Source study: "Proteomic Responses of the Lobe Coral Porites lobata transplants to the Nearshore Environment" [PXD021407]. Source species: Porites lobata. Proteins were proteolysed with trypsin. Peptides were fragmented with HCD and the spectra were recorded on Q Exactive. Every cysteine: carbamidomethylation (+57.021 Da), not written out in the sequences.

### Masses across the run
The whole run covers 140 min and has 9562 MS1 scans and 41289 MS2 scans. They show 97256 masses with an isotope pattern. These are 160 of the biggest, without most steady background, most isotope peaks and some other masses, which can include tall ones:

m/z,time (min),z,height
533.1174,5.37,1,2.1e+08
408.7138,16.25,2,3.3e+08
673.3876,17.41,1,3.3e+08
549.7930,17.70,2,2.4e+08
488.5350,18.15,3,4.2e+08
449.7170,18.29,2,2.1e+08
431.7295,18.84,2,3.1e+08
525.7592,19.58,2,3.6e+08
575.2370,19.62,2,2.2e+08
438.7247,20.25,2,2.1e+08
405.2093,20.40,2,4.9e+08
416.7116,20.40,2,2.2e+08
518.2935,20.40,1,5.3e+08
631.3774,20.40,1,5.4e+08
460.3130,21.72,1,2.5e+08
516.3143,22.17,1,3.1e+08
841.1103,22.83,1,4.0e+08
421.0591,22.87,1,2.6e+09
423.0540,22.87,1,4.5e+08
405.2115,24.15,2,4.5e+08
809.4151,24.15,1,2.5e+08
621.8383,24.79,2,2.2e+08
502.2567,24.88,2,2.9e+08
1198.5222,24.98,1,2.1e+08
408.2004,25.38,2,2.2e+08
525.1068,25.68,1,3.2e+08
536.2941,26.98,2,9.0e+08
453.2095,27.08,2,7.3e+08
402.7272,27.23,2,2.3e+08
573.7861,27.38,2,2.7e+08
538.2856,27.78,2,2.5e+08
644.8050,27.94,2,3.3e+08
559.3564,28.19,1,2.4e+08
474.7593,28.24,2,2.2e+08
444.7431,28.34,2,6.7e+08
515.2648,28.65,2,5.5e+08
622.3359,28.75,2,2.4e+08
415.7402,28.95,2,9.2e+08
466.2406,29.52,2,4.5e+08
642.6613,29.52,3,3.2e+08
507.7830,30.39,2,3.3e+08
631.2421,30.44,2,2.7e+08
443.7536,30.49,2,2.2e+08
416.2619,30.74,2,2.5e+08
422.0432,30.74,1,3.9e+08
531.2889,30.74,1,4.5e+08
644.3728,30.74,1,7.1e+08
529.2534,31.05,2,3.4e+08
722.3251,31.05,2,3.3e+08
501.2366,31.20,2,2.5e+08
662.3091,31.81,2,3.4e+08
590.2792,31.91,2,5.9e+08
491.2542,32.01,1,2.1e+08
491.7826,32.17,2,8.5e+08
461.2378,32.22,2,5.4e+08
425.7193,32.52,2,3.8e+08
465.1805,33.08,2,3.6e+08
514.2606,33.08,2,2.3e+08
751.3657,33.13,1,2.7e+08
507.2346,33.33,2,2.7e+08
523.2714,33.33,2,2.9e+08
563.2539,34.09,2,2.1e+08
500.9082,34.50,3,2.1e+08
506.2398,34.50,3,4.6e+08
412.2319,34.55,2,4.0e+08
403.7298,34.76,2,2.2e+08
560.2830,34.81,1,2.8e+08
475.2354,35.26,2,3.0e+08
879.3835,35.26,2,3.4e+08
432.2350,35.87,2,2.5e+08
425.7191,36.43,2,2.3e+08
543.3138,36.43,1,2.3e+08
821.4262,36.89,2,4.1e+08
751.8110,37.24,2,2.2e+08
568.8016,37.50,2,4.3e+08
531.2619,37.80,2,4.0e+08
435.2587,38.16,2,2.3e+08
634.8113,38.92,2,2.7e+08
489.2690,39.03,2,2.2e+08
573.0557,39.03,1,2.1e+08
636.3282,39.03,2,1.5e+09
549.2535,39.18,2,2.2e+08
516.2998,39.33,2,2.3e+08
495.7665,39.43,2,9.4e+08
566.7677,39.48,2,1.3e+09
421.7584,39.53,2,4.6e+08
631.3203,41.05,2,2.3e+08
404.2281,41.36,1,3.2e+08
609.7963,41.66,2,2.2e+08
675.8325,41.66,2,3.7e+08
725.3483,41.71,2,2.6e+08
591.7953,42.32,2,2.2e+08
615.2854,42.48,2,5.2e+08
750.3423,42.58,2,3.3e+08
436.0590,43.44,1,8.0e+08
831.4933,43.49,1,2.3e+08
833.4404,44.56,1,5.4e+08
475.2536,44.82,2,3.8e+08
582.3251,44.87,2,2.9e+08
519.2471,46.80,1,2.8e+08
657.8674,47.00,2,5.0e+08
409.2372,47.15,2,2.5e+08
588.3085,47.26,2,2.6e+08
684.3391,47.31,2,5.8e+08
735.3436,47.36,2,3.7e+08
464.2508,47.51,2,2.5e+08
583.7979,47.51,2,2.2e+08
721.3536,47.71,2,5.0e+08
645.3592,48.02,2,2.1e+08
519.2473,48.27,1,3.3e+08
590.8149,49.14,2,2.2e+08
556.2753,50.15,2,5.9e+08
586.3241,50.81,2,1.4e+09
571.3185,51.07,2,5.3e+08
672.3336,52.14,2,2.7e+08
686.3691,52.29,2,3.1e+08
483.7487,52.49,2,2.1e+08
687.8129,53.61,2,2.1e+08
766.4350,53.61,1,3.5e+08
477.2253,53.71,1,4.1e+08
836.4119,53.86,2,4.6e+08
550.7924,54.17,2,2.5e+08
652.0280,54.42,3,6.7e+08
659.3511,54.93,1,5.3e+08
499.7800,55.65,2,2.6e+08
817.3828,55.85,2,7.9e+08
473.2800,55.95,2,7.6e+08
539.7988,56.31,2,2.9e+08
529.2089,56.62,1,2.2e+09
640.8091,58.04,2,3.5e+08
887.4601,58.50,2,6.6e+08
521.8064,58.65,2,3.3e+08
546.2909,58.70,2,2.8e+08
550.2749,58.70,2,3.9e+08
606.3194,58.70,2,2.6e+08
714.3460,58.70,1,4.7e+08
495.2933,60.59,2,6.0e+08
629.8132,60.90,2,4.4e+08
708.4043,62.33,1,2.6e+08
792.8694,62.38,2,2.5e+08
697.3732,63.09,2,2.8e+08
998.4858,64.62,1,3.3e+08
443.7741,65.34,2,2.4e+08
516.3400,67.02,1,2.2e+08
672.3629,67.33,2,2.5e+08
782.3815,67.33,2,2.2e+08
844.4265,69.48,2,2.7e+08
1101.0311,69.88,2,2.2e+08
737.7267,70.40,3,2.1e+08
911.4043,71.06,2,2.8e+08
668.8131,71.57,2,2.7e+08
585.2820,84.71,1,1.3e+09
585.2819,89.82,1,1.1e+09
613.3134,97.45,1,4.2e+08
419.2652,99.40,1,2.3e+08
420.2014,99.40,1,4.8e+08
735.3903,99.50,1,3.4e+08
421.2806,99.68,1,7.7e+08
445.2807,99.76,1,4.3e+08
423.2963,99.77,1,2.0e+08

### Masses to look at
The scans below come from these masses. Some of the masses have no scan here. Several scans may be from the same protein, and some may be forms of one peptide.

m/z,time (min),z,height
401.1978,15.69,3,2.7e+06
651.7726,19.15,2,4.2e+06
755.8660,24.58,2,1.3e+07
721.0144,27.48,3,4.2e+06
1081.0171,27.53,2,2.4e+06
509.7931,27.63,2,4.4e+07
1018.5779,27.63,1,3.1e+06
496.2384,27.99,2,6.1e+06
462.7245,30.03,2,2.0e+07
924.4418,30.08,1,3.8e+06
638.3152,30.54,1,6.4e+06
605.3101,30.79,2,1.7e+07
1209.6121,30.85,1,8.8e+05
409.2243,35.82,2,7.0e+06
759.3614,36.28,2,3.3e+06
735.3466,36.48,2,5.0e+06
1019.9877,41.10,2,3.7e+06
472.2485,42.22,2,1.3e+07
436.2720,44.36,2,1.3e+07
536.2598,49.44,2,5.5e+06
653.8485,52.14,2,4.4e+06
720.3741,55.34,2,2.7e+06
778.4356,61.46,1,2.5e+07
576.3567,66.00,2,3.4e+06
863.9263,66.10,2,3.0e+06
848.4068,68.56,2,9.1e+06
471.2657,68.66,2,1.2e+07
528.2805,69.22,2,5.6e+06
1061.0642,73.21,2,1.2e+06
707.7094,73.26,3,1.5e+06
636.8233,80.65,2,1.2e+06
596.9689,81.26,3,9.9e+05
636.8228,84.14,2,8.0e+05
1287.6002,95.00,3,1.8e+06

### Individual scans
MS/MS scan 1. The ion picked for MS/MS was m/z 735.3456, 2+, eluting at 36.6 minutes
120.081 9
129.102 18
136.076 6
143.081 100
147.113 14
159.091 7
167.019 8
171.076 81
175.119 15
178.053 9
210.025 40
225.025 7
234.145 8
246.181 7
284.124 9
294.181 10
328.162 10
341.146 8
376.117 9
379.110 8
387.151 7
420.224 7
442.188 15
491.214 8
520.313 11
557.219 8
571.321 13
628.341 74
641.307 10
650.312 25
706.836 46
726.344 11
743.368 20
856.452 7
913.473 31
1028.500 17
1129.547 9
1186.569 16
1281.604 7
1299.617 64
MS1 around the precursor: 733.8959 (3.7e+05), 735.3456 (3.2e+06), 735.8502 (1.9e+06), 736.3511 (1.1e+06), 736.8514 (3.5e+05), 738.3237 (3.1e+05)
Interpreted peaks:
mz,ion
143.081,a2+
171.076,b2+
175.119,y1+
284.124,b3+
341.146,b4+
387.151,int(P[Oxidation]GTD)
557.219,b6+
571.321,y5+
628.341,y6+
641.307,y13-H2O++
650.312,y13++
706.836,y14++
726.344,precursor-H2O++
743.368,y7+
856.452,y8+
913.473,y9+
1028.500,y10+
1129.547,y11+
1186.569,y12+
1281.604,y13-H2O+
1299.617,y13+
Rank 1: GP[Oxidation]P[Oxidation]GTDGLDGP[Oxidation]P[Oxidation]GLR
Match confidence: likely, 75%
Also possible: other (long shot, 25%)
Protein: Fibrillar collagen NC1 domain-containing protein (PLOB_00010173, A0ABN8QRL2), if the peptide is right

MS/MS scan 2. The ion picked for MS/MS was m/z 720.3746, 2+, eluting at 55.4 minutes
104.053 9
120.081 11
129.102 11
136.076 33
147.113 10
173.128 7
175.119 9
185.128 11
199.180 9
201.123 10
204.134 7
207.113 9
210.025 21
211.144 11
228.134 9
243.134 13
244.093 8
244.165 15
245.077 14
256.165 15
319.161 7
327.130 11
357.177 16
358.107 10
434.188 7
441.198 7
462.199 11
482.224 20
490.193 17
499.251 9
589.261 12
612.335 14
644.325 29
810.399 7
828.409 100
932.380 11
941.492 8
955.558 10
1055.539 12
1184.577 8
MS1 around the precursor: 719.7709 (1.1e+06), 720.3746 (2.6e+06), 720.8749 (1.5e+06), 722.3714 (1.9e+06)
Interpreted peaks:
mz,ion
129.102,y1-H2O+
147.113,y1+
185.128,int(AI)
204.134,y2+
211.144,int(LP)
228.134,int(NL)
243.134,int(IE)
244.093,int(EN)
256.165,b3+
319.161,y3+
357.177,y7-H2O++
434.188,y4+
441.198,int(PLDD)
482.224,b5-NH3+
499.251,b5+
612.335,b6+
644.325,y6+
810.399,y8-H2O+
828.409,y8+
941.492,y9+
1055.539,y10+
1184.577,y11+
Rank 1: AAIENLPSPLDDGK
Match confidence: near certain, 99%
Protein: Uncharacterized protein (PLOB_00045217, A0ABN8PM26)

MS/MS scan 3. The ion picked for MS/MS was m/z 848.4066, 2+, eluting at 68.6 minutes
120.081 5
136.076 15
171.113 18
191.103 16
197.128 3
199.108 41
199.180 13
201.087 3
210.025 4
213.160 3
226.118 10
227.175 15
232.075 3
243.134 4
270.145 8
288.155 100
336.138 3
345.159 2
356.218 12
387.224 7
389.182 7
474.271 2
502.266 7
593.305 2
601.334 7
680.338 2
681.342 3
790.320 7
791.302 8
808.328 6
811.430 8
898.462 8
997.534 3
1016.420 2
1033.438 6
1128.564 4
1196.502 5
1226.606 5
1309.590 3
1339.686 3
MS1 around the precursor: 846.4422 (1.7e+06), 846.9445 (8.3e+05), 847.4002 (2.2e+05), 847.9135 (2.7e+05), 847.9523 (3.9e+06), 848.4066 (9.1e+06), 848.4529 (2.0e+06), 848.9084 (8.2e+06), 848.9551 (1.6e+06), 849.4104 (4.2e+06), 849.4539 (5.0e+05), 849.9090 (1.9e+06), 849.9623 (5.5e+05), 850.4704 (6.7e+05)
Interpreted peaks:
mz,ion
120.081,imm F
136.076,imm Y
171.113,int(PT-CO)
191.103,y2+
197.128,int(VP)
199.108,int(PT)
213.160,int(IV)
226.118,int(PQ)
270.145,y3-H2O+
288.155,y3+
336.138,b3+
387.224,y4+
389.182,int(PQY)
502.266,int(PQYI)
601.334,int(PQYIV)
790.320,b8-H2O+
791.302,b8-NH3+
808.328,b8+
1016.420,b10-NH3+
1033.438,b10+
1196.502,b11+
1309.590,b12+
Rank 1: MGFAGNTEPQYIVPTA
Match confidence: very likely, 90%
Protein: Actin-related protein 3 (PLOB_00027204, A0ABN8NSC4)

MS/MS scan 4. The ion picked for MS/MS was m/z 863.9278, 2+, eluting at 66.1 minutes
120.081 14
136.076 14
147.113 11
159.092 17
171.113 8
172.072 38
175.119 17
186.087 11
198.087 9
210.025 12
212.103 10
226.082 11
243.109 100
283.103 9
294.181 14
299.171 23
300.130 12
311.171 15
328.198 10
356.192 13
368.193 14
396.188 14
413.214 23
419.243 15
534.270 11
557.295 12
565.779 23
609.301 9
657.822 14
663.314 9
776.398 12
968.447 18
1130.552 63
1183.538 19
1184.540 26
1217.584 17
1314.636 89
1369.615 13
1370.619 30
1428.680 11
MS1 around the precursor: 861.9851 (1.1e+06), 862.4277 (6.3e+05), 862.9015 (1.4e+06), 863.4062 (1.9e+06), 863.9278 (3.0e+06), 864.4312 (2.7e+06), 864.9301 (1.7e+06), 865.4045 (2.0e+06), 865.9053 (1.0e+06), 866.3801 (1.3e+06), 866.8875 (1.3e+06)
Interpreted peaks:
mz,ion
171.113,b2+
175.119,y1+
186.087,int(GQ)
212.103,int(NP)
243.109,int(QN)
299.171,b3+
300.130,int(GQN)
396.188,b4-NH3+
413.214,b4+
419.243,y3+
534.270,y4+
565.779,y9++
609.301,y10++
657.822,y11++
663.314,y5+
776.398,y6+
1130.552,y9+
1217.584,y10+
1314.636,y11+
1428.680,y12+
Rank 1: LGQNPSPQELEDMIR
Match confidence: near certain, 99%
Protein: EF-hand domain-containing protein (PLOB_00014171, A0ABN8R418)

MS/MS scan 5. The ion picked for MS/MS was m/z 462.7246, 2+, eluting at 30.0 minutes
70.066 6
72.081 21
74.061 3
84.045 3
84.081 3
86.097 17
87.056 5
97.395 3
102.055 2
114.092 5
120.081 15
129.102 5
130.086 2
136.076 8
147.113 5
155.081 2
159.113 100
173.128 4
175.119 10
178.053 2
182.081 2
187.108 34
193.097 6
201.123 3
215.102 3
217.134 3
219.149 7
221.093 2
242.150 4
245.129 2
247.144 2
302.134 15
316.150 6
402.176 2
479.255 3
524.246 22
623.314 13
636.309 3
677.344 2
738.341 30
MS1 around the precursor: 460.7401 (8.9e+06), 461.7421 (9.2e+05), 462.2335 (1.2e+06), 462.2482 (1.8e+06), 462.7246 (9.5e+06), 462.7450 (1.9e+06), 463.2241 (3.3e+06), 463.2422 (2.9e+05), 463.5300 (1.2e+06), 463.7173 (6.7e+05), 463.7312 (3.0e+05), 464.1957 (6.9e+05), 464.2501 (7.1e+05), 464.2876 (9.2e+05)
Interpreted peaks:
mz,ion
72.081,imm V
84.045,imm E-H2O
102.055,imm E
136.076,imm Y
159.113,a2+
175.119,y1+
187.108,b2+
193.097,int(GY-CO)
215.102,int(VD)
221.093,int(GY)
302.134,b3+
524.246,y4+
623.314,y5+
738.341,y6+
Rank 1: SVDVGYER
Match confidence: very likely, 95%
Protein: Actin-related protein 3 (PLOB_00027204, A0ABN8NSC4)

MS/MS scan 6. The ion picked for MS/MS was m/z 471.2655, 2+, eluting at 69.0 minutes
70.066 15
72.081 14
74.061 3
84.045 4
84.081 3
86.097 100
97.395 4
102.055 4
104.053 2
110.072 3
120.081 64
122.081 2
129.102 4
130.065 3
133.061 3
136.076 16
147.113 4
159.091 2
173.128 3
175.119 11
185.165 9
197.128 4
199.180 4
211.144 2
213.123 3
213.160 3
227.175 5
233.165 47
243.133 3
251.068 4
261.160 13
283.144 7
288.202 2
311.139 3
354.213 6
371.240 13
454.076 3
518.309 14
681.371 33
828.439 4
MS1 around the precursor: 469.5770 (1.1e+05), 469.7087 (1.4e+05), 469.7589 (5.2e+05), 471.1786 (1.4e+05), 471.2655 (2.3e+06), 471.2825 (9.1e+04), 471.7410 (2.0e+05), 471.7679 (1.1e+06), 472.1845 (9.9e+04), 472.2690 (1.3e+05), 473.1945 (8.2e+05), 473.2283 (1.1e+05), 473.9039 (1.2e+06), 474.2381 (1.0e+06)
Interpreted peaks:
mz,ion
70.066,imm P
72.081,imm V
86.097,imm L/I
120.081,imm F
136.076,imm Y
175.119,y1+
197.128,int(PV)
233.165,a2+
261.160,b2+
283.144,int(FY-CO)
311.139,int(FY)
354.213,y3-NH3+
371.240,y3+
518.309,y4+
681.371,y5+
828.439,y6+
Rank 1: LFYFPVR
Match confidence: very likely, 85%
Also possible: other (long shot, 15%)
Protein: Glutathione S-transferase (PLOB_00001237, A0ABN8Q1B9)

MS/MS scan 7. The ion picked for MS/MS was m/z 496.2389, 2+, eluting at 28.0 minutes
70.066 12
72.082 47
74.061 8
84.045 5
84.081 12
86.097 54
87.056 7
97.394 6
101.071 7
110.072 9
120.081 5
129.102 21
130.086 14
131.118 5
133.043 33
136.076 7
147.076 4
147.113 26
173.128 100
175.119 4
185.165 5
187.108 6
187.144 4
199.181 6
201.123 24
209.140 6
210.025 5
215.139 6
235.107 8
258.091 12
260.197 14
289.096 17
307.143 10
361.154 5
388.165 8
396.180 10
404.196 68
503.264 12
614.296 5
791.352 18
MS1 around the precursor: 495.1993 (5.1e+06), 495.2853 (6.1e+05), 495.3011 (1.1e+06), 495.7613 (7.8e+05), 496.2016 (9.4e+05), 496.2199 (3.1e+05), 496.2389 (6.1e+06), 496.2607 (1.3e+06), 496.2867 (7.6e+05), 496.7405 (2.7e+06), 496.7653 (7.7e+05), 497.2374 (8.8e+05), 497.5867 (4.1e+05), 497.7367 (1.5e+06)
Interpreted peaks:
mz,ion
70.066,imm P
72.082,imm V
84.045,imm Q-NH3
84.081,imm K-NH3
86.097,imm L/I
101.071,imm Q
129.102,y1-H2O+
130.086,y1-NH3+
133.043,imm C(cam)
147.113,y1+
173.128,a2+
201.123,b2+
258.091,int(PC)
289.096,int(CQ)
307.143,y2+
361.154,b3+
388.165,int(CQV)
396.180,y6++
404.196,y3+
503.264,y4+
614.296,y5-NH3+
791.352,y6+
Rank 1: SLCQVPCK
Match confidence: near certain, 99%
Protein: EGF-like domain-containing protein (PLOB_00018625, A0ABN8RHP2)

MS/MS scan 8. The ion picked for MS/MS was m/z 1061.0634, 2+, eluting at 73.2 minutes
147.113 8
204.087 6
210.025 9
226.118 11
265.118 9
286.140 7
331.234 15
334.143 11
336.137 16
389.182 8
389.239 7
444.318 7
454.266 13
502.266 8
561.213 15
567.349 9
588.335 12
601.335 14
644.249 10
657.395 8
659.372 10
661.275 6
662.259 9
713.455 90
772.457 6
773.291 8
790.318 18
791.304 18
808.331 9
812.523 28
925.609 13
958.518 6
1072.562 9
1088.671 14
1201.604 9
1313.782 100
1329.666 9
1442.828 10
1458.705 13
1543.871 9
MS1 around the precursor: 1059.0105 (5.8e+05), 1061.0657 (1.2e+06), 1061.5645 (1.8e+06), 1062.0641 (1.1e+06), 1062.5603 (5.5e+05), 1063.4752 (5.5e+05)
Against scan 3, the neutral mass is about 425.31 Da heavier. Recurring here: scan 3's b3+ and b8+. Moved by the same mass: scan 3's y3+ to 713.455 (y7+ here), y4+ to 812.523 (y8+ here).
Interpreted peaks:
mz,ion
147.113,y1+
226.118,int(PQ)
331.234,y3+
336.137,b3+
389.182,int(PQY)
444.318,y4+
454.266,int(PTAIA)
502.266,int(PQYI)
561.213,b6-NH3+
567.349,int(PTAIAI)
601.335,int(PQYIV)
657.395,y12++
661.275,b7-H2O+
662.259,b7-NH3+
713.455,y7+
790.318,b8-H2O+
791.304,b8-NH3+
808.331,b8+
812.523,y8+
925.609,y9+
958.518,y18-NH3++
1088.671,y10+
1313.782,y12+
1442.828,y13+
1543.871,y14+
Rank 1: MGFAGNTEPQYIVPTAIAIK
Match confidence: very likely, 90%
Protein: Actin-related protein 3 (PLOB_00027204, A0ABN8NSC4)

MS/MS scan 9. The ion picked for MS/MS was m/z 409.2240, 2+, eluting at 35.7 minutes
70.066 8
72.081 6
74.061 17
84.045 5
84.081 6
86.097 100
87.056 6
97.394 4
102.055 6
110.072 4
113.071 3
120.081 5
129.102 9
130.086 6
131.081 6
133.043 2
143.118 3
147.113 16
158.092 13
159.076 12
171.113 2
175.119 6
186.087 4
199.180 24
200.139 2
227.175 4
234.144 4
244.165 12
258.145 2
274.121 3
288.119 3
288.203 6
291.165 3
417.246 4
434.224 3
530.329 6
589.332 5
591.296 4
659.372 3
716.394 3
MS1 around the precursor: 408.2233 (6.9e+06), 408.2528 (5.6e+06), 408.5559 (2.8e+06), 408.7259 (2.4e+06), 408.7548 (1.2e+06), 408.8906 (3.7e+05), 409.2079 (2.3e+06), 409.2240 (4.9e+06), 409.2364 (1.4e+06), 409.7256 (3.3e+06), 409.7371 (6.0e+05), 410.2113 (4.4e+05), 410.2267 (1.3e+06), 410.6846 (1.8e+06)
Interpreted peaks:
mz,ion
74.061,a1+
84.045,imm E-H2O
86.097,imm L/I
102.055,imm E
131.081,a2+
158.092,y1-NH3+
159.076,b2+
175.119,y1+
288.119,b3+
288.203,y2+
417.246,y3+
530.329,y4+
659.372,y5+
716.394,y6+
Rank 1: TGELELR
Match confidence: near certain, 99%
Protein: EF-hand domain-containing protein (PLOB_00014171, A0ABN8R418)

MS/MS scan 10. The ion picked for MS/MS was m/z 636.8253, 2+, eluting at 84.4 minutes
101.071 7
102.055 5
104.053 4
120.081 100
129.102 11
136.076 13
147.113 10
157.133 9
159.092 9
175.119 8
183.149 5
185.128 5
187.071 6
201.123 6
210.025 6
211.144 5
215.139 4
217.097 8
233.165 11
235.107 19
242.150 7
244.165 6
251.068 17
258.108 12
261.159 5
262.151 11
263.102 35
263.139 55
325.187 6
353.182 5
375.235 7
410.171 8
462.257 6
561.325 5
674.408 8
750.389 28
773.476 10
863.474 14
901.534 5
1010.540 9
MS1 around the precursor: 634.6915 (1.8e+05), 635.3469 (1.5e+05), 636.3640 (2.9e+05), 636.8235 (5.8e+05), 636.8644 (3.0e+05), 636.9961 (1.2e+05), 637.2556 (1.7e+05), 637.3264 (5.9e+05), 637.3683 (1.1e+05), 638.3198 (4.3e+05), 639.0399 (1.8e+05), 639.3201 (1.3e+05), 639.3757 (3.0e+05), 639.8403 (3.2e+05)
Interpreted peaks:
mz,ion
120.081,imm F
175.119,y1+
201.123,int(LS)
233.165,int(FL-CO)
235.107,a2+
261.159,int(FL)
262.151,y2+
263.102,b2+
375.235,y3+
410.171,b3+
750.389,y6+
863.474,y7+
1010.540,y8+
Rank 1: FDFLNNFLSR
Match confidence: near certain, 99%
Protein: Glutathione S-transferase (PLOB_00001237, A0ABN8Q1B9)

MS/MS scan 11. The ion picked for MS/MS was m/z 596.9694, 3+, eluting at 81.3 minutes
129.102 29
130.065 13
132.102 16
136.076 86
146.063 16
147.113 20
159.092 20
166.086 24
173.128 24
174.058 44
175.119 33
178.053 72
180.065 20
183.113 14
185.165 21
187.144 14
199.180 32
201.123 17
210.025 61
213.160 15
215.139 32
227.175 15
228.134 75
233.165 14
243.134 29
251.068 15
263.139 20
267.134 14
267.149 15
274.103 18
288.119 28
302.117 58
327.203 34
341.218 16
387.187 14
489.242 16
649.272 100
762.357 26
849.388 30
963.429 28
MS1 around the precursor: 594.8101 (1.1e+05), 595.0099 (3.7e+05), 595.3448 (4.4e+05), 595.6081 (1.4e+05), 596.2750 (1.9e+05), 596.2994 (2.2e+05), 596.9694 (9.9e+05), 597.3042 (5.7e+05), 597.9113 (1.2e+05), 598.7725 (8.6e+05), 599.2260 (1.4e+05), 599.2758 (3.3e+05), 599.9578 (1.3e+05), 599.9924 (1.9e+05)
Interpreted peaks:
mz,ion
175.119,y1+
228.134,b2+
274.103,int(SDA)
327.203,b3+
387.187,int(LSDA)
489.242,y4+
649.272,y5+
762.357,y6+
849.388,y7+
963.429,y8+
Rank 1: INVLSDALNSICNAER
Match confidence: near certain, 99%
Protein: 40S ribosomal protein S15a (PLOB_00035618, A0ABN8MV30)

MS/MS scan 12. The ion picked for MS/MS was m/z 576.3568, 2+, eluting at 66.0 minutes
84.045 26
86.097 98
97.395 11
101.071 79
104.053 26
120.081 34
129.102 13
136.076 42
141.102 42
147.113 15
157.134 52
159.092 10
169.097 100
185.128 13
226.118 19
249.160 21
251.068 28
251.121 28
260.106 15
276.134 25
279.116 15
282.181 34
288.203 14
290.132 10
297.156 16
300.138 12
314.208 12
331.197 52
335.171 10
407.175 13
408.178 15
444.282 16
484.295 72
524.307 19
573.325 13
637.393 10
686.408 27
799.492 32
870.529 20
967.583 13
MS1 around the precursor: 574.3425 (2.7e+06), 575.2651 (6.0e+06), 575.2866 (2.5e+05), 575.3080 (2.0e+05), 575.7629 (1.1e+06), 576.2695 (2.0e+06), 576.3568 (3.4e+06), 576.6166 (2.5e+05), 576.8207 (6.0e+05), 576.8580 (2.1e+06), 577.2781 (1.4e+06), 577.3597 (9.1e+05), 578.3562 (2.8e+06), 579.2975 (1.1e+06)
Interpreted peaks:
mz,ion
84.045,imm E-H2O
86.097,imm L/I
129.102,y1-H2O+
141.102,int(PA-CO)
147.113,y1+
157.134,a2+
169.097,int(PA)
185.128,b2+
282.181,b3+
331.197,y3+
444.282,y4+
484.295,y9++
524.307,int(PAILE)
573.325,y5+
637.393,int(PAILEI)
686.408,y6+
799.492,y7+
870.529,y8+
967.583,y9+
Rank 1: AIPAILEIPSK
Match confidence: near certain, 99%
Protein: V-type proton ATPase subunit F (PLOB_00049930, A0ABN8PZR5)

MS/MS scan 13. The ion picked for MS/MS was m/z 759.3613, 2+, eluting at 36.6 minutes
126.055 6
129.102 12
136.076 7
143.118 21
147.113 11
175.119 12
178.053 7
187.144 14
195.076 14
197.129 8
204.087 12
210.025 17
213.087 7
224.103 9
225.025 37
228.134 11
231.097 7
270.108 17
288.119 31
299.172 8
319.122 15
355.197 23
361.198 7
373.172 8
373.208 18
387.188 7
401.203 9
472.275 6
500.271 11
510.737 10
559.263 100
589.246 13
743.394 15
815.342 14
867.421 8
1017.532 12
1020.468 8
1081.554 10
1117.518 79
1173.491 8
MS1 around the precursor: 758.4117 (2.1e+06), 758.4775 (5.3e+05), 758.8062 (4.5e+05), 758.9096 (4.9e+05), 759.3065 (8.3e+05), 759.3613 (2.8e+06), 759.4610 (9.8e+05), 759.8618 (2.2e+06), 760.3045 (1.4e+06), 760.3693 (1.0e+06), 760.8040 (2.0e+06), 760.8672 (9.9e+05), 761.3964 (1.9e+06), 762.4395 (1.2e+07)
Interpreted peaks:
mz,ion
129.102,y1-H2O+
147.113,y1+
213.087,b2-H2O+
231.097,b2+
270.108,b3-H2O+
288.119,b3+
373.208,a4+
401.203,b4+
510.737,y9++
559.263,y10++
1020.468,y9+
1117.518,y10+
Rank 1: ETGIPPEQSMETAK
Match confidence: very likely, 90%
Protein: Actin-related protein 3 (PLOB_00027204, A0ABN8NSC4)

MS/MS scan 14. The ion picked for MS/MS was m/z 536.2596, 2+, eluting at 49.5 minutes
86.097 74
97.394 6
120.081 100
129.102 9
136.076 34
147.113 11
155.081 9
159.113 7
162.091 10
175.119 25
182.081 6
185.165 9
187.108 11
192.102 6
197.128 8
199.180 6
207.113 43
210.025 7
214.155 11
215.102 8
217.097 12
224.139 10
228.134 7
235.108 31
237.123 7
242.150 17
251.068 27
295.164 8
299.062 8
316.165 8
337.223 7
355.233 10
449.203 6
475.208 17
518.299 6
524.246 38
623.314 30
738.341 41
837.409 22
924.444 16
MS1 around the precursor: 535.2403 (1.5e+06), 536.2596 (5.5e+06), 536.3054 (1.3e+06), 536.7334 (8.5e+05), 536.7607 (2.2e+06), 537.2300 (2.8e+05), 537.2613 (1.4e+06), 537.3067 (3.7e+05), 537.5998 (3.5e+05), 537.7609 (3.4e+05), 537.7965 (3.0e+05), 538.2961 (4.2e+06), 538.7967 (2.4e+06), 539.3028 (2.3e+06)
Compared with scan 5, the neutral mass is about 147.07 Da heavier. The peaks in common include that scan's y1+, y4+, y5+ and y6+. Shifted by that mass: that scan's b3+ to 449.203 (b4+ here).
Interpreted peaks:
mz,ion
120.081,imm F
136.076,imm Y
159.113,int(SV-CO)
175.119,y1+
187.108,int(SV)
207.113,a2+
215.102,int(VD)
217.097,b2-H2O+
235.108,b2+
316.165,b3-H2O+
449.203,b4+
524.246,y4+
623.314,y5+
738.341,y6+
837.409,y7+
924.444,y8+
Rank 1: FSVDVGYER
Match confidence: near certain, 99%
Protein: Actin-related protein 3 (PLOB_00027204, A0ABN8NSC4)

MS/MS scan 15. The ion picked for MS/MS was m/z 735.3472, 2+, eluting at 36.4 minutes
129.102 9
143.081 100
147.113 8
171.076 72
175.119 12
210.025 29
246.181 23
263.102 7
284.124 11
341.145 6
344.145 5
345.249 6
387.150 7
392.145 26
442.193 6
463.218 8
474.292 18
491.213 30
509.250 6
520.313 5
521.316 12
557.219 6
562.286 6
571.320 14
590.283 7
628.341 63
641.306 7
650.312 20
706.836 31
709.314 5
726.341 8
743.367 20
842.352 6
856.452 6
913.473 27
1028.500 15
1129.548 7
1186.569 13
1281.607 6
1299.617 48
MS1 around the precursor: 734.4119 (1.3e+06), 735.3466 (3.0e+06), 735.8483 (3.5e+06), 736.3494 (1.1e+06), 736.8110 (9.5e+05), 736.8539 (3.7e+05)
Interpreted peaks:
mz,ion
143.081,a2+
171.076,b2+
175.119,y1+
284.124,b3+
341.145,b4+
387.150,int(P[Oxidation]GTD)
442.193,b5+
557.219,b6+
571.320,y5+
628.341,y6+
641.306,y13-H2O++
650.312,y13++
706.836,y14++
709.314,b8-H2O+
726.341,precursor-H2O++
743.367,y7+
842.352,b9+
856.452,y8+
913.473,y9+
1028.500,y10+
1129.548,y11+
1186.569,y12+
1281.607,y13-H2O+
1299.617,y13+
Rank 1: GP[Oxidation]P[Oxidation]GTDGLDGP[Oxidation]P[Oxidation]GLR
Match confidence: likely, 75%
Also possible: other (long shot, 25%)
Protein: Fibrillar collagen NC1 domain-containing protein (PLOB_00010173, A0ABN8QRL2), if the peptide is right

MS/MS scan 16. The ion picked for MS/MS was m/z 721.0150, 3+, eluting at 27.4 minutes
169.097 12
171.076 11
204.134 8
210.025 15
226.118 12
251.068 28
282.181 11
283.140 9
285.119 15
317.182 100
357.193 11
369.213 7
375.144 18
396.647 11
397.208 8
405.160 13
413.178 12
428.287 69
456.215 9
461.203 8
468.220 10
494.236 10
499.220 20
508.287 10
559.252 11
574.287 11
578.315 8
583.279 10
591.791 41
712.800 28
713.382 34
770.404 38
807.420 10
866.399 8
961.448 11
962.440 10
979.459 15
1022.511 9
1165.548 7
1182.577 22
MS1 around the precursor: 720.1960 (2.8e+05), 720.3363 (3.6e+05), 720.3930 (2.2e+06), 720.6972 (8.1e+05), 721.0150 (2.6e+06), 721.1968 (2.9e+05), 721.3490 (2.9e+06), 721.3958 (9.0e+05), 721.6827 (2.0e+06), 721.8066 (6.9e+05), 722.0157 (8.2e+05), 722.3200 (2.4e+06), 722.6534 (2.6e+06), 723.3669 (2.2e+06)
Interpreted peaks:
mz,ion
171.076,int(P[Oxidation]G)
204.134,y2+
226.118,int(PQ)
283.140,int(GPQ)
285.119,int(P[Oxidation]GN)
317.182,y3+
357.193,y7++
397.208,int(P[Oxidation]P[Oxidation]GL)
413.178,int(QP[Oxidation]GN)
494.236,b6-H2O+
583.279,y12-NH3++
591.791,y12++
713.382,y7+
770.404,y8+
961.448,b11-H2O+
962.440,b11-NH3+
979.459,b11+
1165.548,y12-NH3+
1182.577,y12+
Rank 1: GATGPQGPQGQP[Oxidation]GNQGP[Oxidation]P[Oxidation]GLP[Oxidation]GK
Match confidence: long shot, 35%
Also possible: other (likely, 65%)
Protein: Fibrillar collagen NC1 domain-containing protein (PLOB_00010173, A0ABN8QRL2), if the peptide is right

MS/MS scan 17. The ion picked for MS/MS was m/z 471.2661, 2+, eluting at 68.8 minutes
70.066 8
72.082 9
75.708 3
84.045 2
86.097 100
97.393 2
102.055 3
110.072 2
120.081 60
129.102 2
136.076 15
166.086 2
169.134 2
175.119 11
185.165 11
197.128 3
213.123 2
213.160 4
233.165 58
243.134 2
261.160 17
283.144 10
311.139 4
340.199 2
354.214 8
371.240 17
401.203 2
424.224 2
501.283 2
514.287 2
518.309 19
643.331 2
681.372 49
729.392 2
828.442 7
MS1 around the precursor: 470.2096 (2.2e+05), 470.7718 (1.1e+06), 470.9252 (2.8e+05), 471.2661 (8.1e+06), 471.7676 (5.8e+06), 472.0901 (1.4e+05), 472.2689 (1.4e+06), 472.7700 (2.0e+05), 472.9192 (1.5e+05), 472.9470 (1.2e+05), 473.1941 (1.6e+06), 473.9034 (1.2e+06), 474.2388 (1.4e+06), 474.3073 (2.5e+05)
Same precursor as scan 6 and at about the same time. Recurring here: scan 6's b2+, y1+, y3+, y4+, y5+ and y6+.
Interpreted peaks:
mz,ion
70.066,imm P
72.082,imm V
86.097,imm L/I
120.081,imm F
136.076,imm Y
169.134,int(PV-CO)
175.119,y1+
197.128,int(PV)
233.165,a2+
261.160,b2+
283.144,int(FY-CO)
311.139,int(FY)
354.214,y3-NH3+
371.240,y3+
424.224,b3+
501.283,y4-NH3+
518.309,y4+
681.372,y5+
828.442,y6+
Rank 1: LFYFPVR
Match confidence: very likely, 85%
Also possible: other (long shot, 15%)
Protein: Glutathione S-transferase (PLOB_00001237, A0ABN8Q1B9)

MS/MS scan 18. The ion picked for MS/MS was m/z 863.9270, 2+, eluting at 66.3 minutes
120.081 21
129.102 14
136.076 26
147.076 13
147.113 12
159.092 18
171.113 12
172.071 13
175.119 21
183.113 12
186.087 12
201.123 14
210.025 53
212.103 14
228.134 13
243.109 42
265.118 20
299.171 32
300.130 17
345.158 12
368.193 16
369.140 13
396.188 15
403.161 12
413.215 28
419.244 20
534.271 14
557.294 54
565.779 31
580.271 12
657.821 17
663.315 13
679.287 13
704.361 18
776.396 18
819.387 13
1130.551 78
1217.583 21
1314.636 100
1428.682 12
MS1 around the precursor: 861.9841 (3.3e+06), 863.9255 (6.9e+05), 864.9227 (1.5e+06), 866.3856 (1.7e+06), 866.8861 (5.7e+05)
Same precursor as scan 4 and at about the same time. Shared peaks include scan 4's y5+, y6+, y9+, y9++, y10+, y11+, y11++ and y12+.
Interpreted peaks:
mz,ion
171.113,b2+
175.119,y1+
186.087,int(GQ)
212.103,int(NP)
243.109,int(QN)
299.171,b3+
300.130,int(GQN)
396.188,b4-NH3+
413.215,b4+
419.244,y3+
534.271,y4+
565.779,y9++
580.271,b6-NH3+
657.821,y11++
663.315,y5+
776.396,y6+
1130.551,y9+
1217.583,y10+
1314.636,y11+
1428.682,y12+
Rank 1: LGQNPSPQELEDMIR
Match confidence: near certain, 99%
Protein: EF-hand domain-containing protein (PLOB_00014171, A0ABN8R418)

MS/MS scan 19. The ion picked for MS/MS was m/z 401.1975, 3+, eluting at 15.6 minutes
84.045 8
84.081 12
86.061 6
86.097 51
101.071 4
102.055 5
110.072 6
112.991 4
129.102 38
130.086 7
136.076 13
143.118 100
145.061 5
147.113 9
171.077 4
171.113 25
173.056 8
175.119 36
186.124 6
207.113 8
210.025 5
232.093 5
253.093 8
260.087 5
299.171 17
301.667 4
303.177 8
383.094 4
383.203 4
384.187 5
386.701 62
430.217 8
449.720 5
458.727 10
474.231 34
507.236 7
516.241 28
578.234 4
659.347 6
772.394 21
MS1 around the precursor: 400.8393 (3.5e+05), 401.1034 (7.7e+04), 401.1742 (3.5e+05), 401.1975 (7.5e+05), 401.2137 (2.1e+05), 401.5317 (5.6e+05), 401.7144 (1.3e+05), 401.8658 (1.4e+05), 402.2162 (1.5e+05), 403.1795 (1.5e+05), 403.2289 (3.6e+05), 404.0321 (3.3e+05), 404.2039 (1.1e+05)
Interpreted peaks:
mz,ion
84.045,imm E-H2O
84.081,imm K-NH3
86.097,imm L/I
102.055,imm E
143.118,a2+
145.061,int(GS)
171.077,int(P[Oxidation]G)
171.113,b2+
173.056,int(DG)
175.119,y1+
186.124,int(GK)
260.087,int(DGS)
299.171,int(P[Oxidation]GK)
301.667,y5++
386.701,y7++
430.217,y8++
449.720,b10++
458.727,y9++
474.231,y4+
507.236,y10-H2O++
516.241,y10++
659.347,y6+
772.394,y7+
Rank 1: GLDGSP[Oxidation]GKP[Oxidation]GER
Match confidence: likely, 75%
Also possible: other (long shot, 25%)
Protein: Fibrillar collagen NC1 domain-containing protein (PLOB_00010173, A0ABN8QRL2), if the peptide is right

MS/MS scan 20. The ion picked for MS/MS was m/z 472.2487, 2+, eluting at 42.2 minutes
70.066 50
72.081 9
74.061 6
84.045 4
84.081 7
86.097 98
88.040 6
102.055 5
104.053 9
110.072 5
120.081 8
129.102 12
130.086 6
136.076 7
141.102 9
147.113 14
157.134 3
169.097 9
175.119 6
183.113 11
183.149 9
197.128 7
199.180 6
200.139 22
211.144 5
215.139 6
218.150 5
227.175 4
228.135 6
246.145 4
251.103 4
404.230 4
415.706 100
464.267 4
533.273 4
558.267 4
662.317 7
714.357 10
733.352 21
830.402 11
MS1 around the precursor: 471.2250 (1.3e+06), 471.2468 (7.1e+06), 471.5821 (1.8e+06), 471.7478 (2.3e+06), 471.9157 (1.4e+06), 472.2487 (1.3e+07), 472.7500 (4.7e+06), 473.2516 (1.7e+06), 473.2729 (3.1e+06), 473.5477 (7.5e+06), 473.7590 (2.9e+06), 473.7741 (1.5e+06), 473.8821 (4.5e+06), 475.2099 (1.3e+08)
Interpreted peaks:
mz,ion
70.066,imm P
84.045,imm E-H2O
84.081,imm K-NH3
86.097,imm L/I
102.055,imm E
129.102,y1-H2O+
130.086,y1-NH3+
141.102,int(PA-CO)
147.113,y1+
169.097,int(PA)
183.149,a2+
200.139,y2-H2O+
211.144,b2+
218.150,y2+
404.230,y3+
415.706,y7++
533.273,y4+
662.317,y5+
733.352,y6+
830.402,y7+
Rank 1: LPAEEWAK
Match confidence: near certain, 99%
Protein: Glutathione S-transferase (PLOB_00001237, A0ABN8Q1B9)

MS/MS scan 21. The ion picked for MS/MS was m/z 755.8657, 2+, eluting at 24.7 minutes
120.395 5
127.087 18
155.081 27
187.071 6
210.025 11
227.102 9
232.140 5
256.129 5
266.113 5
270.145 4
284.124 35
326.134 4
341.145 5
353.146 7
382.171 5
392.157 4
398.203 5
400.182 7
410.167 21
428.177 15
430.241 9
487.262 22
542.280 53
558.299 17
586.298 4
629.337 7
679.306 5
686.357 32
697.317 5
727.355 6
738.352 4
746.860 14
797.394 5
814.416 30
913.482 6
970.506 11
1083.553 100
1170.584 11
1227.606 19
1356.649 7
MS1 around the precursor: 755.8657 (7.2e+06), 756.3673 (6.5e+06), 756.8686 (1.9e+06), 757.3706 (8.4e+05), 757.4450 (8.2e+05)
Interpreted peaks:
mz,ion
127.087,a2+
155.081,b2+
187.071,int(EG)
227.102,int(PE)
232.140,y2+
256.129,a3+
266.113,b3-H2O+
270.145,int(P[Oxidation]GV)
284.124,b3+
341.145,b4+
398.203,int(P[Oxidation]GVQ)
400.182,a5+
410.167,b5-H2O+
428.177,b5+
430.241,y4+
487.262,y5+
542.280,y12++
558.299,y6+
629.337,y7+
679.306,b8-H2O+
686.357,y8+
697.317,b8+
727.355,y16++
746.860,precursor-H2O++
797.394,y9-NH3+
814.416,y9+
913.482,y10+
970.506,y11+
1083.553,y12+
1170.584,y13+
1227.606,y14+
1356.649,y15+
Rank 1: GPEGSP[Oxidation]GVQGAAGPTGR
Match confidence: very likely, 90%
Protein: Fibrillar collagen NC1 domain-containing protein (PLOB_00010173, A0ABN8QRL2)

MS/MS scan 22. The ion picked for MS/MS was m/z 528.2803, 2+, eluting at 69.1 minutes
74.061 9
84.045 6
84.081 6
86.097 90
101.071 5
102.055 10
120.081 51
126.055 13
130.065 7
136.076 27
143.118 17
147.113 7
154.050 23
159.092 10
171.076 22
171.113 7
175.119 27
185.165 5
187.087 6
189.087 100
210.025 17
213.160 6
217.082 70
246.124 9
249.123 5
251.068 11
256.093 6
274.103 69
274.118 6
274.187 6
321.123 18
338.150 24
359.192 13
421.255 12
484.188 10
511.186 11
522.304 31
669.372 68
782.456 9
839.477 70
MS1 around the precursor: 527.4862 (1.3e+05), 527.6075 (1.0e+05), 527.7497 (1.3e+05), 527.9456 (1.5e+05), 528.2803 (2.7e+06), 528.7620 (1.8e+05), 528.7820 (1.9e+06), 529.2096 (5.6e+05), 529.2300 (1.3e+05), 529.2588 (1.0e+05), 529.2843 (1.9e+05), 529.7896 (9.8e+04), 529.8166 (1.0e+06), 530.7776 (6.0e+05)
Interpreted peaks:
mz,ion
84.045,imm E-H2O
86.097,imm L/I
102.055,imm E
120.081,imm F
136.076,imm Y
175.119,y1+
189.087,a2+
217.082,b2+
256.093,b3-H2O+
274.103,b3+
522.304,y4+
782.456,y6+
839.477,y7+
Rank 1: SEGFLALYR
Match confidence: toss-up, 50%
Also possible: SEGLFALYR (long shot, 5%); other (toss-up, 45%)
These differ by one swap of neighbours.
Protein: Uncharacterized protein (PLOB_00014847, A0ABN8NJM5), if the peptide is right

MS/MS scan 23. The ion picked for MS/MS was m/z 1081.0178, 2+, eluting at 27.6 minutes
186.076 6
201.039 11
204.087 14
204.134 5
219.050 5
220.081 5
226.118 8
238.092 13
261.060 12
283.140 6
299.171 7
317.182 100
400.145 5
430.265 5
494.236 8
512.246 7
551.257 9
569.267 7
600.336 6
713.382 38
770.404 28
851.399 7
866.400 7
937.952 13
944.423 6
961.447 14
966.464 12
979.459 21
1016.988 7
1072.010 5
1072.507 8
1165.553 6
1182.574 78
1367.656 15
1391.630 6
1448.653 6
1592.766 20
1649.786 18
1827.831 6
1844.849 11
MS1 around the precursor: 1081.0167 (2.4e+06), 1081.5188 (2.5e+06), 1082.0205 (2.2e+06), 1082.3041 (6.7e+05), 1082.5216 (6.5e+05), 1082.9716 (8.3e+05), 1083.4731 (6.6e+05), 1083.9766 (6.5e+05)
Interpreted peaks:
mz,ion
204.134,y2+
226.118,int(PQ)
283.140,int(GPQ)
299.171,y3-H2O+
317.182,y3+
430.265,y4+
494.236,b6-H2O+
512.246,b6+
551.257,b7-H2O+
569.267,b7+
600.336,y6+
713.382,y7+
770.404,y8+
851.399,b10+
937.952,y19++
961.447,b11-H2O+
966.464,y20++
979.459,b11+
1016.988,y21++
1072.010,precursor-H2O++
1072.507,precursor-NH3++
1165.553,y12-NH3+
1182.574,y12+
1367.656,y14+
1391.630,b15+
1448.653,b16+
1592.766,y16+
1649.786,y17+
1827.831,b20-NH3+
1844.849,b20+
Rank 1: GATGPQGPQGQP[Oxidation]GNQGP[Oxidation]P[Oxidation]GLP[Oxidation]GK
Match confidence: likely, 70%
Also possible: other (long shot, 30%)
Protein: Fibrillar collagen NC1 domain-containing protein (PLOB_00010173, A0ABN8QRL2), if the peptide is right

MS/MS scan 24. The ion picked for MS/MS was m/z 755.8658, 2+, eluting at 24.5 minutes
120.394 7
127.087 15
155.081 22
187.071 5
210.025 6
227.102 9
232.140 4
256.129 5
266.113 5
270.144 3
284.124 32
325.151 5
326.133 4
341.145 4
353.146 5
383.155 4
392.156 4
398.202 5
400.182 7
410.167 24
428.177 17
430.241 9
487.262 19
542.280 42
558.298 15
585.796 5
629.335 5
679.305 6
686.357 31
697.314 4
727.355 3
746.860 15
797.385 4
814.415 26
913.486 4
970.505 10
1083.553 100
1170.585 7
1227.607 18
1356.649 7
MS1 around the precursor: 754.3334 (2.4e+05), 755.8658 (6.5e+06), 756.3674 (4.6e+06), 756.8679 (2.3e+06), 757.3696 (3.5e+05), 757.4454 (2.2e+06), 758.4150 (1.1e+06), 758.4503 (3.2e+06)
The same precursor as scan 21 and at about the same time. Shared peaks include that scan's y10+, y11+, y12+, y12++, y13+, y14+, y15+ and y16++.
Interpreted peaks:
mz,ion
127.087,a2+
155.081,b2+
187.071,int(EG)
227.102,int(PE)
232.140,y2+
256.129,a3+
266.113,b3-H2O+
270.144,int(P[Oxidation]GV)
284.124,b3+
341.145,b4+
398.202,int(P[Oxidation]GVQ)
400.182,a5+
410.167,b5-H2O+
428.177,b5+
430.241,y4+
487.262,y5+
542.280,y12++
558.298,y6+
585.796,y13++
629.335,y7+
679.305,b8-H2O+
686.357,y8+
697.314,b8+
727.355,y16++
746.860,precursor-H2O++
797.385,y9-NH3+
814.415,y9+
913.486,y10+
970.505,y11+
1083.553,y12+
1170.585,y13+
1227.607,y14+
1356.649,y15+
Rank 1: GPEGSP[Oxidation]GVQGAAGPTGR
Match confidence: very likely, 90%
Protein: Fibrillar collagen NC1 domain-containing protein (PLOB_00010173, A0ABN8QRL2)

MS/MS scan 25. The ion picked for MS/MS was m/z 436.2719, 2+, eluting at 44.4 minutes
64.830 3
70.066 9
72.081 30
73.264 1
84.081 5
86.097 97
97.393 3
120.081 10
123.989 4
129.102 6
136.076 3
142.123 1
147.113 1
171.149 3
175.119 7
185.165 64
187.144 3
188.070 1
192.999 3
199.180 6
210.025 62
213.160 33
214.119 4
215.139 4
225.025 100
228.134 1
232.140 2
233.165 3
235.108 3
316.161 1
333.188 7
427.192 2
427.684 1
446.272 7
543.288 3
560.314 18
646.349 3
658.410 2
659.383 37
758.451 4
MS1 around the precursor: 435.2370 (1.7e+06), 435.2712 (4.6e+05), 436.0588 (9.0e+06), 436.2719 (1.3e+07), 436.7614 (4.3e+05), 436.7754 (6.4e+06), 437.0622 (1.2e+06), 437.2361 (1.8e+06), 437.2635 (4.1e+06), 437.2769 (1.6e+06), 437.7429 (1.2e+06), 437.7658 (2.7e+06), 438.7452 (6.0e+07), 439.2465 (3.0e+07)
Interpreted peaks:
mz,ion
72.081,imm V
86.097,imm L/I
175.119,y1+
185.165,a2+
187.144,int(LT-CO)
213.160,b2+
214.119,int(VN)
215.139,int(LT)
228.134,int(NL)
232.140,y2+
316.161,y3-NH3+
333.188,y3+
446.272,y4+
543.288,y5-NH3+
560.314,y5+
659.383,y6+
758.451,y7+
Rank 1: IVVNLTGR
Match confidence: near certain, 99%
Protein: 40S ribosomal protein S15a (PLOB_00035618, A0ABN8MV30)

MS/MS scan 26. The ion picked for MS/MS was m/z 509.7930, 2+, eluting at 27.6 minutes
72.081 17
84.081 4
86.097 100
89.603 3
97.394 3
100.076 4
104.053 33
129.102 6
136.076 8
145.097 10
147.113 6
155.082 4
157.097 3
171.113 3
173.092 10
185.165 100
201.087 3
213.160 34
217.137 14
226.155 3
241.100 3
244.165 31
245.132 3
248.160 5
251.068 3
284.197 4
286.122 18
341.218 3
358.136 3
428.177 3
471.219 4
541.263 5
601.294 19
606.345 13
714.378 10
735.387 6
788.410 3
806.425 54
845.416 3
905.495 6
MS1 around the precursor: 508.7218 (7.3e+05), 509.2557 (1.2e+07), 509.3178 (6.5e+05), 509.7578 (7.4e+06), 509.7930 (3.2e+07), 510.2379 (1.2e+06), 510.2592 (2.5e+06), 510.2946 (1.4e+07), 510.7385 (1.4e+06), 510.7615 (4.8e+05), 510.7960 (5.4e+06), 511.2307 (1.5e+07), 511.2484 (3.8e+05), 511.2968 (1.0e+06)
Interpreted peaks:
mz,ion
72.081,imm V
84.081,imm K-NH3
86.097,imm L/I
129.102,y1-H2O+
147.113,y1+
171.113,int(VA)
173.092,int(AQ[Deamidated]-CO)
185.165,a2+
201.087,int(AQ[Deamidated])
213.160,b2+
248.160,y2+
284.197,b3+
606.345,y6+
735.387,y7+
788.410,y8-H2O+
806.425,y8+
905.495,y9+
Rank 1: IVAQ[Deamidated]SGTITK
Match confidence: near certain, 99%
Protein: Glutathione S-transferase (PLOB_00001237, A0ABN8Q1B9)

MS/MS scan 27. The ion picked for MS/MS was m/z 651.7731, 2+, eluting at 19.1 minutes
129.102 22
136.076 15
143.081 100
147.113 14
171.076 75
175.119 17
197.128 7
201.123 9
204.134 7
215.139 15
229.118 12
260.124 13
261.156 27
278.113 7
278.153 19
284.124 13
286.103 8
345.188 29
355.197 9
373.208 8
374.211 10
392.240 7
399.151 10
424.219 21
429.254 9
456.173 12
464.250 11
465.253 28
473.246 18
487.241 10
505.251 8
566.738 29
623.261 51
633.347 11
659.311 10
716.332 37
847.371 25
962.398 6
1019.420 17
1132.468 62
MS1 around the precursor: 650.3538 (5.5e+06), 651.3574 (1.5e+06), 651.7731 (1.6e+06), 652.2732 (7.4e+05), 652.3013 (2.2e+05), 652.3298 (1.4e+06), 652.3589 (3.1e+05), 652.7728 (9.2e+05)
Interpreted peaks:
mz,ion
143.081,a2+
171.076,b2+
175.119,y1+
284.124,b3+
286.103,int(P[Oxidation]GD)
345.188,y3+
399.151,int(P[Oxidation]P[Oxidation]GD)
456.173,b5+
473.246,y5+
566.738,y12++
623.261,y13++
659.311,y7+
716.332,y8+
847.371,y9+
962.398,y10+
1019.420,y11+
1132.468,y12+
Rank 1: GP[Oxidation]P[Oxidation]GDMGGEGAP[Oxidation]GR
Match confidence: likely, 75%
Also possible: other (long shot, 25%)
Protein: Fibrillar collagen NC1 domain-containing protein (PLOB_00010173, A0ABN8QRL2), if the peptide is right

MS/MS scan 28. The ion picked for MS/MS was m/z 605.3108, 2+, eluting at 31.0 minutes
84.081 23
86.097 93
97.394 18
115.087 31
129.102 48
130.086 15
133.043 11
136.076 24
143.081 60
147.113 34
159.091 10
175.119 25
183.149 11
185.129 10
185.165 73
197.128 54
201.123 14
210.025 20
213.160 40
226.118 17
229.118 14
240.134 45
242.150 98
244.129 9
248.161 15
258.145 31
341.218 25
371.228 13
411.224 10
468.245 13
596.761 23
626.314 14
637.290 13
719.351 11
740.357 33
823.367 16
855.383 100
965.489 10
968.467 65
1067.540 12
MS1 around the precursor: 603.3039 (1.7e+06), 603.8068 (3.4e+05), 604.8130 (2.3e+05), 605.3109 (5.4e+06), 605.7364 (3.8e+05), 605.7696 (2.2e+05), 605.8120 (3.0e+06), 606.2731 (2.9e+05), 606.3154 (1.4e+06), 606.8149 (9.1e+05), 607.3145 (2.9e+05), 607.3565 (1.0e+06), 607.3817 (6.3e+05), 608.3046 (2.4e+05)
Interpreted peaks:
mz,ion
84.081,imm K-NH3
86.097,imm L/I
115.087,a2+
129.102,y1-H2O+
130.086,y1-NH3+
136.076,imm Y
143.081,b2+
147.113,y1+
185.165,int(VI-CO)
201.123,int(ID-CO)
213.160,int(VI)
229.118,int(ID)
242.150,b3+
248.161,y2+
411.224,y3+
468.245,y4+
626.314,y6+
740.357,y7+
855.383,y8+
968.467,y9+
1067.540,y10+
Rank 1: AAVIDNGTGYTK
Match confidence: near certain, 99%
Protein: Actin-related protein 3 (PLOB_00027204, A0ABN8NSC4)

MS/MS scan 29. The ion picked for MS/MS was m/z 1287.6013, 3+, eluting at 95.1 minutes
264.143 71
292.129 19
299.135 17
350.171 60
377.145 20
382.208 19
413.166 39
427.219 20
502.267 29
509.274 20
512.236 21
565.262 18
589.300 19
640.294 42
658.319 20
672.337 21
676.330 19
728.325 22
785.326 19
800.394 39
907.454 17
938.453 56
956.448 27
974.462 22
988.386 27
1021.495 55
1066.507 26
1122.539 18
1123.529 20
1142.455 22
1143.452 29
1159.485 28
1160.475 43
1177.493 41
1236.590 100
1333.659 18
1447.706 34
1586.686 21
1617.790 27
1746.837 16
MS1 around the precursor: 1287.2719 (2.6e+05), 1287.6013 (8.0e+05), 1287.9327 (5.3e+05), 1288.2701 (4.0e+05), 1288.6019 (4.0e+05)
Interpreted peaks: none made
Rank 1: not identified

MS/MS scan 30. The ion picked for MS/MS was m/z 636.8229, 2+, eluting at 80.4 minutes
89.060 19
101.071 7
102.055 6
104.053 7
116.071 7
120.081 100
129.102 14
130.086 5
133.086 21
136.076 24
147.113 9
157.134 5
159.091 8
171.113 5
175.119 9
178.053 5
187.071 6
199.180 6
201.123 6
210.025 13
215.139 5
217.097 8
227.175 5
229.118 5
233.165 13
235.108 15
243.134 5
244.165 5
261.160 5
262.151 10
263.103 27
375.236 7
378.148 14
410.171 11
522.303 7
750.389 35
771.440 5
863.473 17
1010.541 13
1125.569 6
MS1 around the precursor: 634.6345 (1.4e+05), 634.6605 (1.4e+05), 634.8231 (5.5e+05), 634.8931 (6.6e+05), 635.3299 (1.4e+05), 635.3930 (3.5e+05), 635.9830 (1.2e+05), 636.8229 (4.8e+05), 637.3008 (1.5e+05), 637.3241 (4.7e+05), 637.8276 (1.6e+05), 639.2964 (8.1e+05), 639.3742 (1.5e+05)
Same precursor as scan 10, but 4 min earlier. Shared peaks include scan 10's b2+, b3+, y1+, y2+, y3+, y6+, y7+ and y8+.
Interpreted peaks:
mz,ion
120.081,imm F
175.119,y1+
201.123,int(LS)
233.165,int(FL-CO)
235.108,a2+
261.160,int(FL)
262.151,y2+
263.103,b2+
375.236,y3+
410.171,b3+
522.303,y4+
750.389,y6+
863.473,y7+
1010.541,y8+
1125.569,y9+
Rank 1: FDFLNNFLSR
Match confidence: near certain, 99%
Protein: Glutathione S-transferase (PLOB_00001237, A0ABN8Q1B9)

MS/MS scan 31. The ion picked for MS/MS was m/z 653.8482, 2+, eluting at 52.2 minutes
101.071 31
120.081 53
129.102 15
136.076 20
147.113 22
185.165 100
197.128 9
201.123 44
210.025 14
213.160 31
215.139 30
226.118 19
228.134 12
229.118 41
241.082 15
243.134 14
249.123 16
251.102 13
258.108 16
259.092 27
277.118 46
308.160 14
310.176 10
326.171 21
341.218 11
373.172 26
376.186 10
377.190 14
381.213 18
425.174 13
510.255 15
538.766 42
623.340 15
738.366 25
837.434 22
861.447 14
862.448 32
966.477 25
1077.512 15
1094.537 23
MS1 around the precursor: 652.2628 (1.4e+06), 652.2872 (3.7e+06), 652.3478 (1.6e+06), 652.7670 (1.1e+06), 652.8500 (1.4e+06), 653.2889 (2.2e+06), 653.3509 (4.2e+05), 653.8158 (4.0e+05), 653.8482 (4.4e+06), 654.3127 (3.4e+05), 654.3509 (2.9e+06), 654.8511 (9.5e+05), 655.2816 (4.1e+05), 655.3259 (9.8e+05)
Interpreted peaks:
mz,ion
101.071,imm Q
129.102,y1-H2O+
136.076,imm Y
147.113,y1+
185.165,a2+
201.123,int(EV-CO)
213.160,b2+
215.139,int(LE-CO)
228.134,int(VQ)
229.118,int(EV)
243.134,int(LE)
258.108,int(QE)
310.176,y2+
341.218,b3+
381.213,y3+
510.255,y4+
538.766,y9-H2O++
623.340,y5+
738.366,y6+
837.434,y7+
966.477,y8+
1077.512,y9-NH3+
1094.537,y9+
Rank 1: IVQEVDLEAYK
Match confidence: near certain, 99%
Protein: Inosine/uridine-preferring nucleoside hydrolase domain-containing protein (PLOB_00019570, A0ABN8NJ25)

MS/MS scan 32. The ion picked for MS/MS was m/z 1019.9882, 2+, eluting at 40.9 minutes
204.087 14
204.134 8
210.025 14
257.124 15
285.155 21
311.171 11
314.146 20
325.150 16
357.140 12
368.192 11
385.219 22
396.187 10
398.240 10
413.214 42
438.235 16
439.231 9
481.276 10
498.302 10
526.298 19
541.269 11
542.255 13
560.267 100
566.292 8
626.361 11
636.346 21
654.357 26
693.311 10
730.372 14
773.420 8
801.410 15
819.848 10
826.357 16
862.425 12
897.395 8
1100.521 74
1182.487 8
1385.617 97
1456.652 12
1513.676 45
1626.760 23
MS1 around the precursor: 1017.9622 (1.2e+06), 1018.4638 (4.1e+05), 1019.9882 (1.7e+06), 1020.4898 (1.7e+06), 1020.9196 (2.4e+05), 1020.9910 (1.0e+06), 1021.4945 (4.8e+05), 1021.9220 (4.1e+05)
Interpreted peaks:
mz,ion
204.134,y2+
257.124,b3+
285.155,int(QGV)
314.146,b4+
357.140,int(AP[Oxidation]GD)
385.219,a5+
396.187,b5-NH3+
398.240,int(QGVI)
413.214,b5+
498.302,a6+
526.298,b6+
542.255,y6-H2O+
560.267,y6+
566.292,b7-NH3+
626.361,a8+
636.346,b8-H2O+
654.357,b8+
693.311,y15++
730.372,y8+
801.410,y9+
1100.521,y12+
1385.617,y15+
1456.652,y16+
1513.676,y17+
1626.760,y18+
Rank 1: GAQGVIGAP[Oxidation]GDP[Oxidation]GEAGLP[Oxidation]GADGK
Match confidence: likely, 70%
Also possible: other (long shot, 30%)
Protein: Fibrillar collagen NC1 domain-containing protein (PLOB_00010173, A0ABN8QRL2), if the peptide is right

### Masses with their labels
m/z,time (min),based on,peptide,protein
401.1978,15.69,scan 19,GLDGSP[Oxidation]GKP[Oxidation]GER (uncertain),"Fibrillar collagen NC1 domain-containing protein (A0ABN8QRL2), if the peptide is right"
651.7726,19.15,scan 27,GP[Oxidation]P[Oxidation]GDMGGEGAP[Oxidation]GR (uncertain),"Fibrillar collagen NC1 domain-containing protein (A0ABN8QRL2), if the peptide is right"
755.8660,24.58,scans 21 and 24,GPEGSP[Oxidation]GVQGAAGPTGR,Fibrillar collagen NC1 domain-containing protein (A0ABN8QRL2)
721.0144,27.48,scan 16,GATGPQGPQGQP[Oxidation]GNQGP[Oxidation]P[Oxidation]GLP[Oxidation]GK (only a guess),"Fibrillar collagen NC1 domain-containing protein (A0ABN8QRL2), if the peptide is right"
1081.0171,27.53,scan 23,GATGPQGPQGQP[Oxidation]GNQGP[Oxidation]P[Oxidation]GLP[Oxidation]GK (uncertain),"Fibrillar collagen NC1 domain-containing protein (A0ABN8QRL2), if the peptide is right"
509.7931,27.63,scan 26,IVAQ[Deamidated]SGTITK,Glutathione S-transferase (A0ABN8Q1B9)
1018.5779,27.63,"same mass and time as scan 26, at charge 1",IVAQ[Deamidated]SGTITK,Glutathione S-transferase (A0ABN8Q1B9)
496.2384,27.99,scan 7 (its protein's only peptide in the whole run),SLCQVPCK,EGF-like domain-containing protein (A0ABN8RHP2) (rests on one peptide)
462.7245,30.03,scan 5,SVDVGYER,Actin-related protein 3 (A0ABN8NSC4)
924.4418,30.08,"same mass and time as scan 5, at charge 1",SVDVGYER,Actin-related protein 3 (A0ABN8NSC4)
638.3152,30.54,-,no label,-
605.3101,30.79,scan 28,AAVIDNGTGYTK,Actin-related protein 3 (A0ABN8NSC4)
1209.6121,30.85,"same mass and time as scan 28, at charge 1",AAVIDNGTGYTK,Actin-related protein 3 (A0ABN8NSC4)
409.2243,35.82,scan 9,TGELELR,EF-hand domain-containing protein (A0ABN8R418)
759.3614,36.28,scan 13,ETGIPPEQSMETAK,Actin-related protein 3 (A0ABN8NSC4)
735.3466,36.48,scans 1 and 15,GP[Oxidation]P[Oxidation]GTDGLDGP[Oxidation]P[Oxidation]GLR (uncertain),"Fibrillar collagen NC1 domain-containing protein (A0ABN8QRL2), if the peptide is right"
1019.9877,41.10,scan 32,GAQGVIGAP[Oxidation]GDP[Oxidation]GEAGLP[Oxidation]GADGK (uncertain),"Fibrillar collagen NC1 domain-containing protein (A0ABN8QRL2), if the peptide is right"
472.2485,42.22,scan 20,LPAEEWAK,Glutathione S-transferase (A0ABN8Q1B9)
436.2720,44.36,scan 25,IVVNLTGR,40S ribosomal protein S15a (A0ABN8MV30)
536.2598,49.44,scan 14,FSVDVGYER,Actin-related protein 3 (A0ABN8NSC4)
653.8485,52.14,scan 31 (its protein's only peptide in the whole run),IVQEVDLEAYK,Inosine/uridine-preferring nucleoside hydrolase domain-containing protein (A0ABN8NJ25) (rests on one peptide)
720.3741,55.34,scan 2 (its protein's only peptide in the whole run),AAIENLPSPLDDGK,Uncharacterized protein (A0ABN8PM26) (rests on one peptide)
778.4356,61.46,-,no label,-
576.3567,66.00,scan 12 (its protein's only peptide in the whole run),AIPAILEIPSK,V-type proton ATPase subunit F (A0ABN8PZR5) (rests on one peptide)
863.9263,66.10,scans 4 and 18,LGQNPSPQELEDMIR,EF-hand domain-containing protein (A0ABN8R418)
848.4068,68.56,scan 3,MGFAGNTEPQYIVPTA,Actin-related protein 3 (A0ABN8NSC4)
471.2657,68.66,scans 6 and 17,LFYFPVR,Glutathione S-transferase (A0ABN8Q1B9)
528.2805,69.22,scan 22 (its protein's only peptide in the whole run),SEGFLALYR (only a guess),"Uncharacterized protein (A0ABN8NJM5), if the peptide is right (rests on one peptide)"
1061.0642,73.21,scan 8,MGFAGNTEPQYIVPTAIAIK,Actin-related protein 3 (A0ABN8NSC4)
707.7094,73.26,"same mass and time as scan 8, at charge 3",MGFAGNTEPQYIVPTAIAIK,Actin-related protein 3 (A0ABN8NSC4)
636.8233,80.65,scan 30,FDFLNNFLSR,Glutathione S-transferase (A0ABN8Q1B9)
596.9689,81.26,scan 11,INVLSDALNSICNAER,40S ribosomal protein S15a (A0ABN8MV30)
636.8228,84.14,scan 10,FDFLNNFLSR,Glutathione S-transferase (A0ABN8Q1B9)
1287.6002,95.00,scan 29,no label,-

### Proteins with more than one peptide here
- Scans 3, 5, 8, 13, 14 and 28: 6 peptides of Actin-related protein 3 (PLOB_00027204, A0ABN8NSC4). These scans cover residues 7-38, 212-225 and 267-275 of its 418 residues.
- Scans 4, 9 and 18: 2 peptides of EF-hand domain-containing protein (PLOB_00014171, A0ABN8R418). These scans cover residues 54-68 and 94-100 of its 311 residues.
- Scans 6, 10, 17, 20, 26 and 30: 4 peptides of Glutathione S-transferase (PLOB_00001237, A0ABN8Q1B9). These scans cover residues 6-12, 34-41, 63-72 and 163-172 of its 212 residues.
- Scans 11 and 25: 2 peptides of 40S ribosomal protein S15a (PLOB_00035618, A0ABN8MV30). These scans cover residues 4-19 and 61-68 of its 130 residues.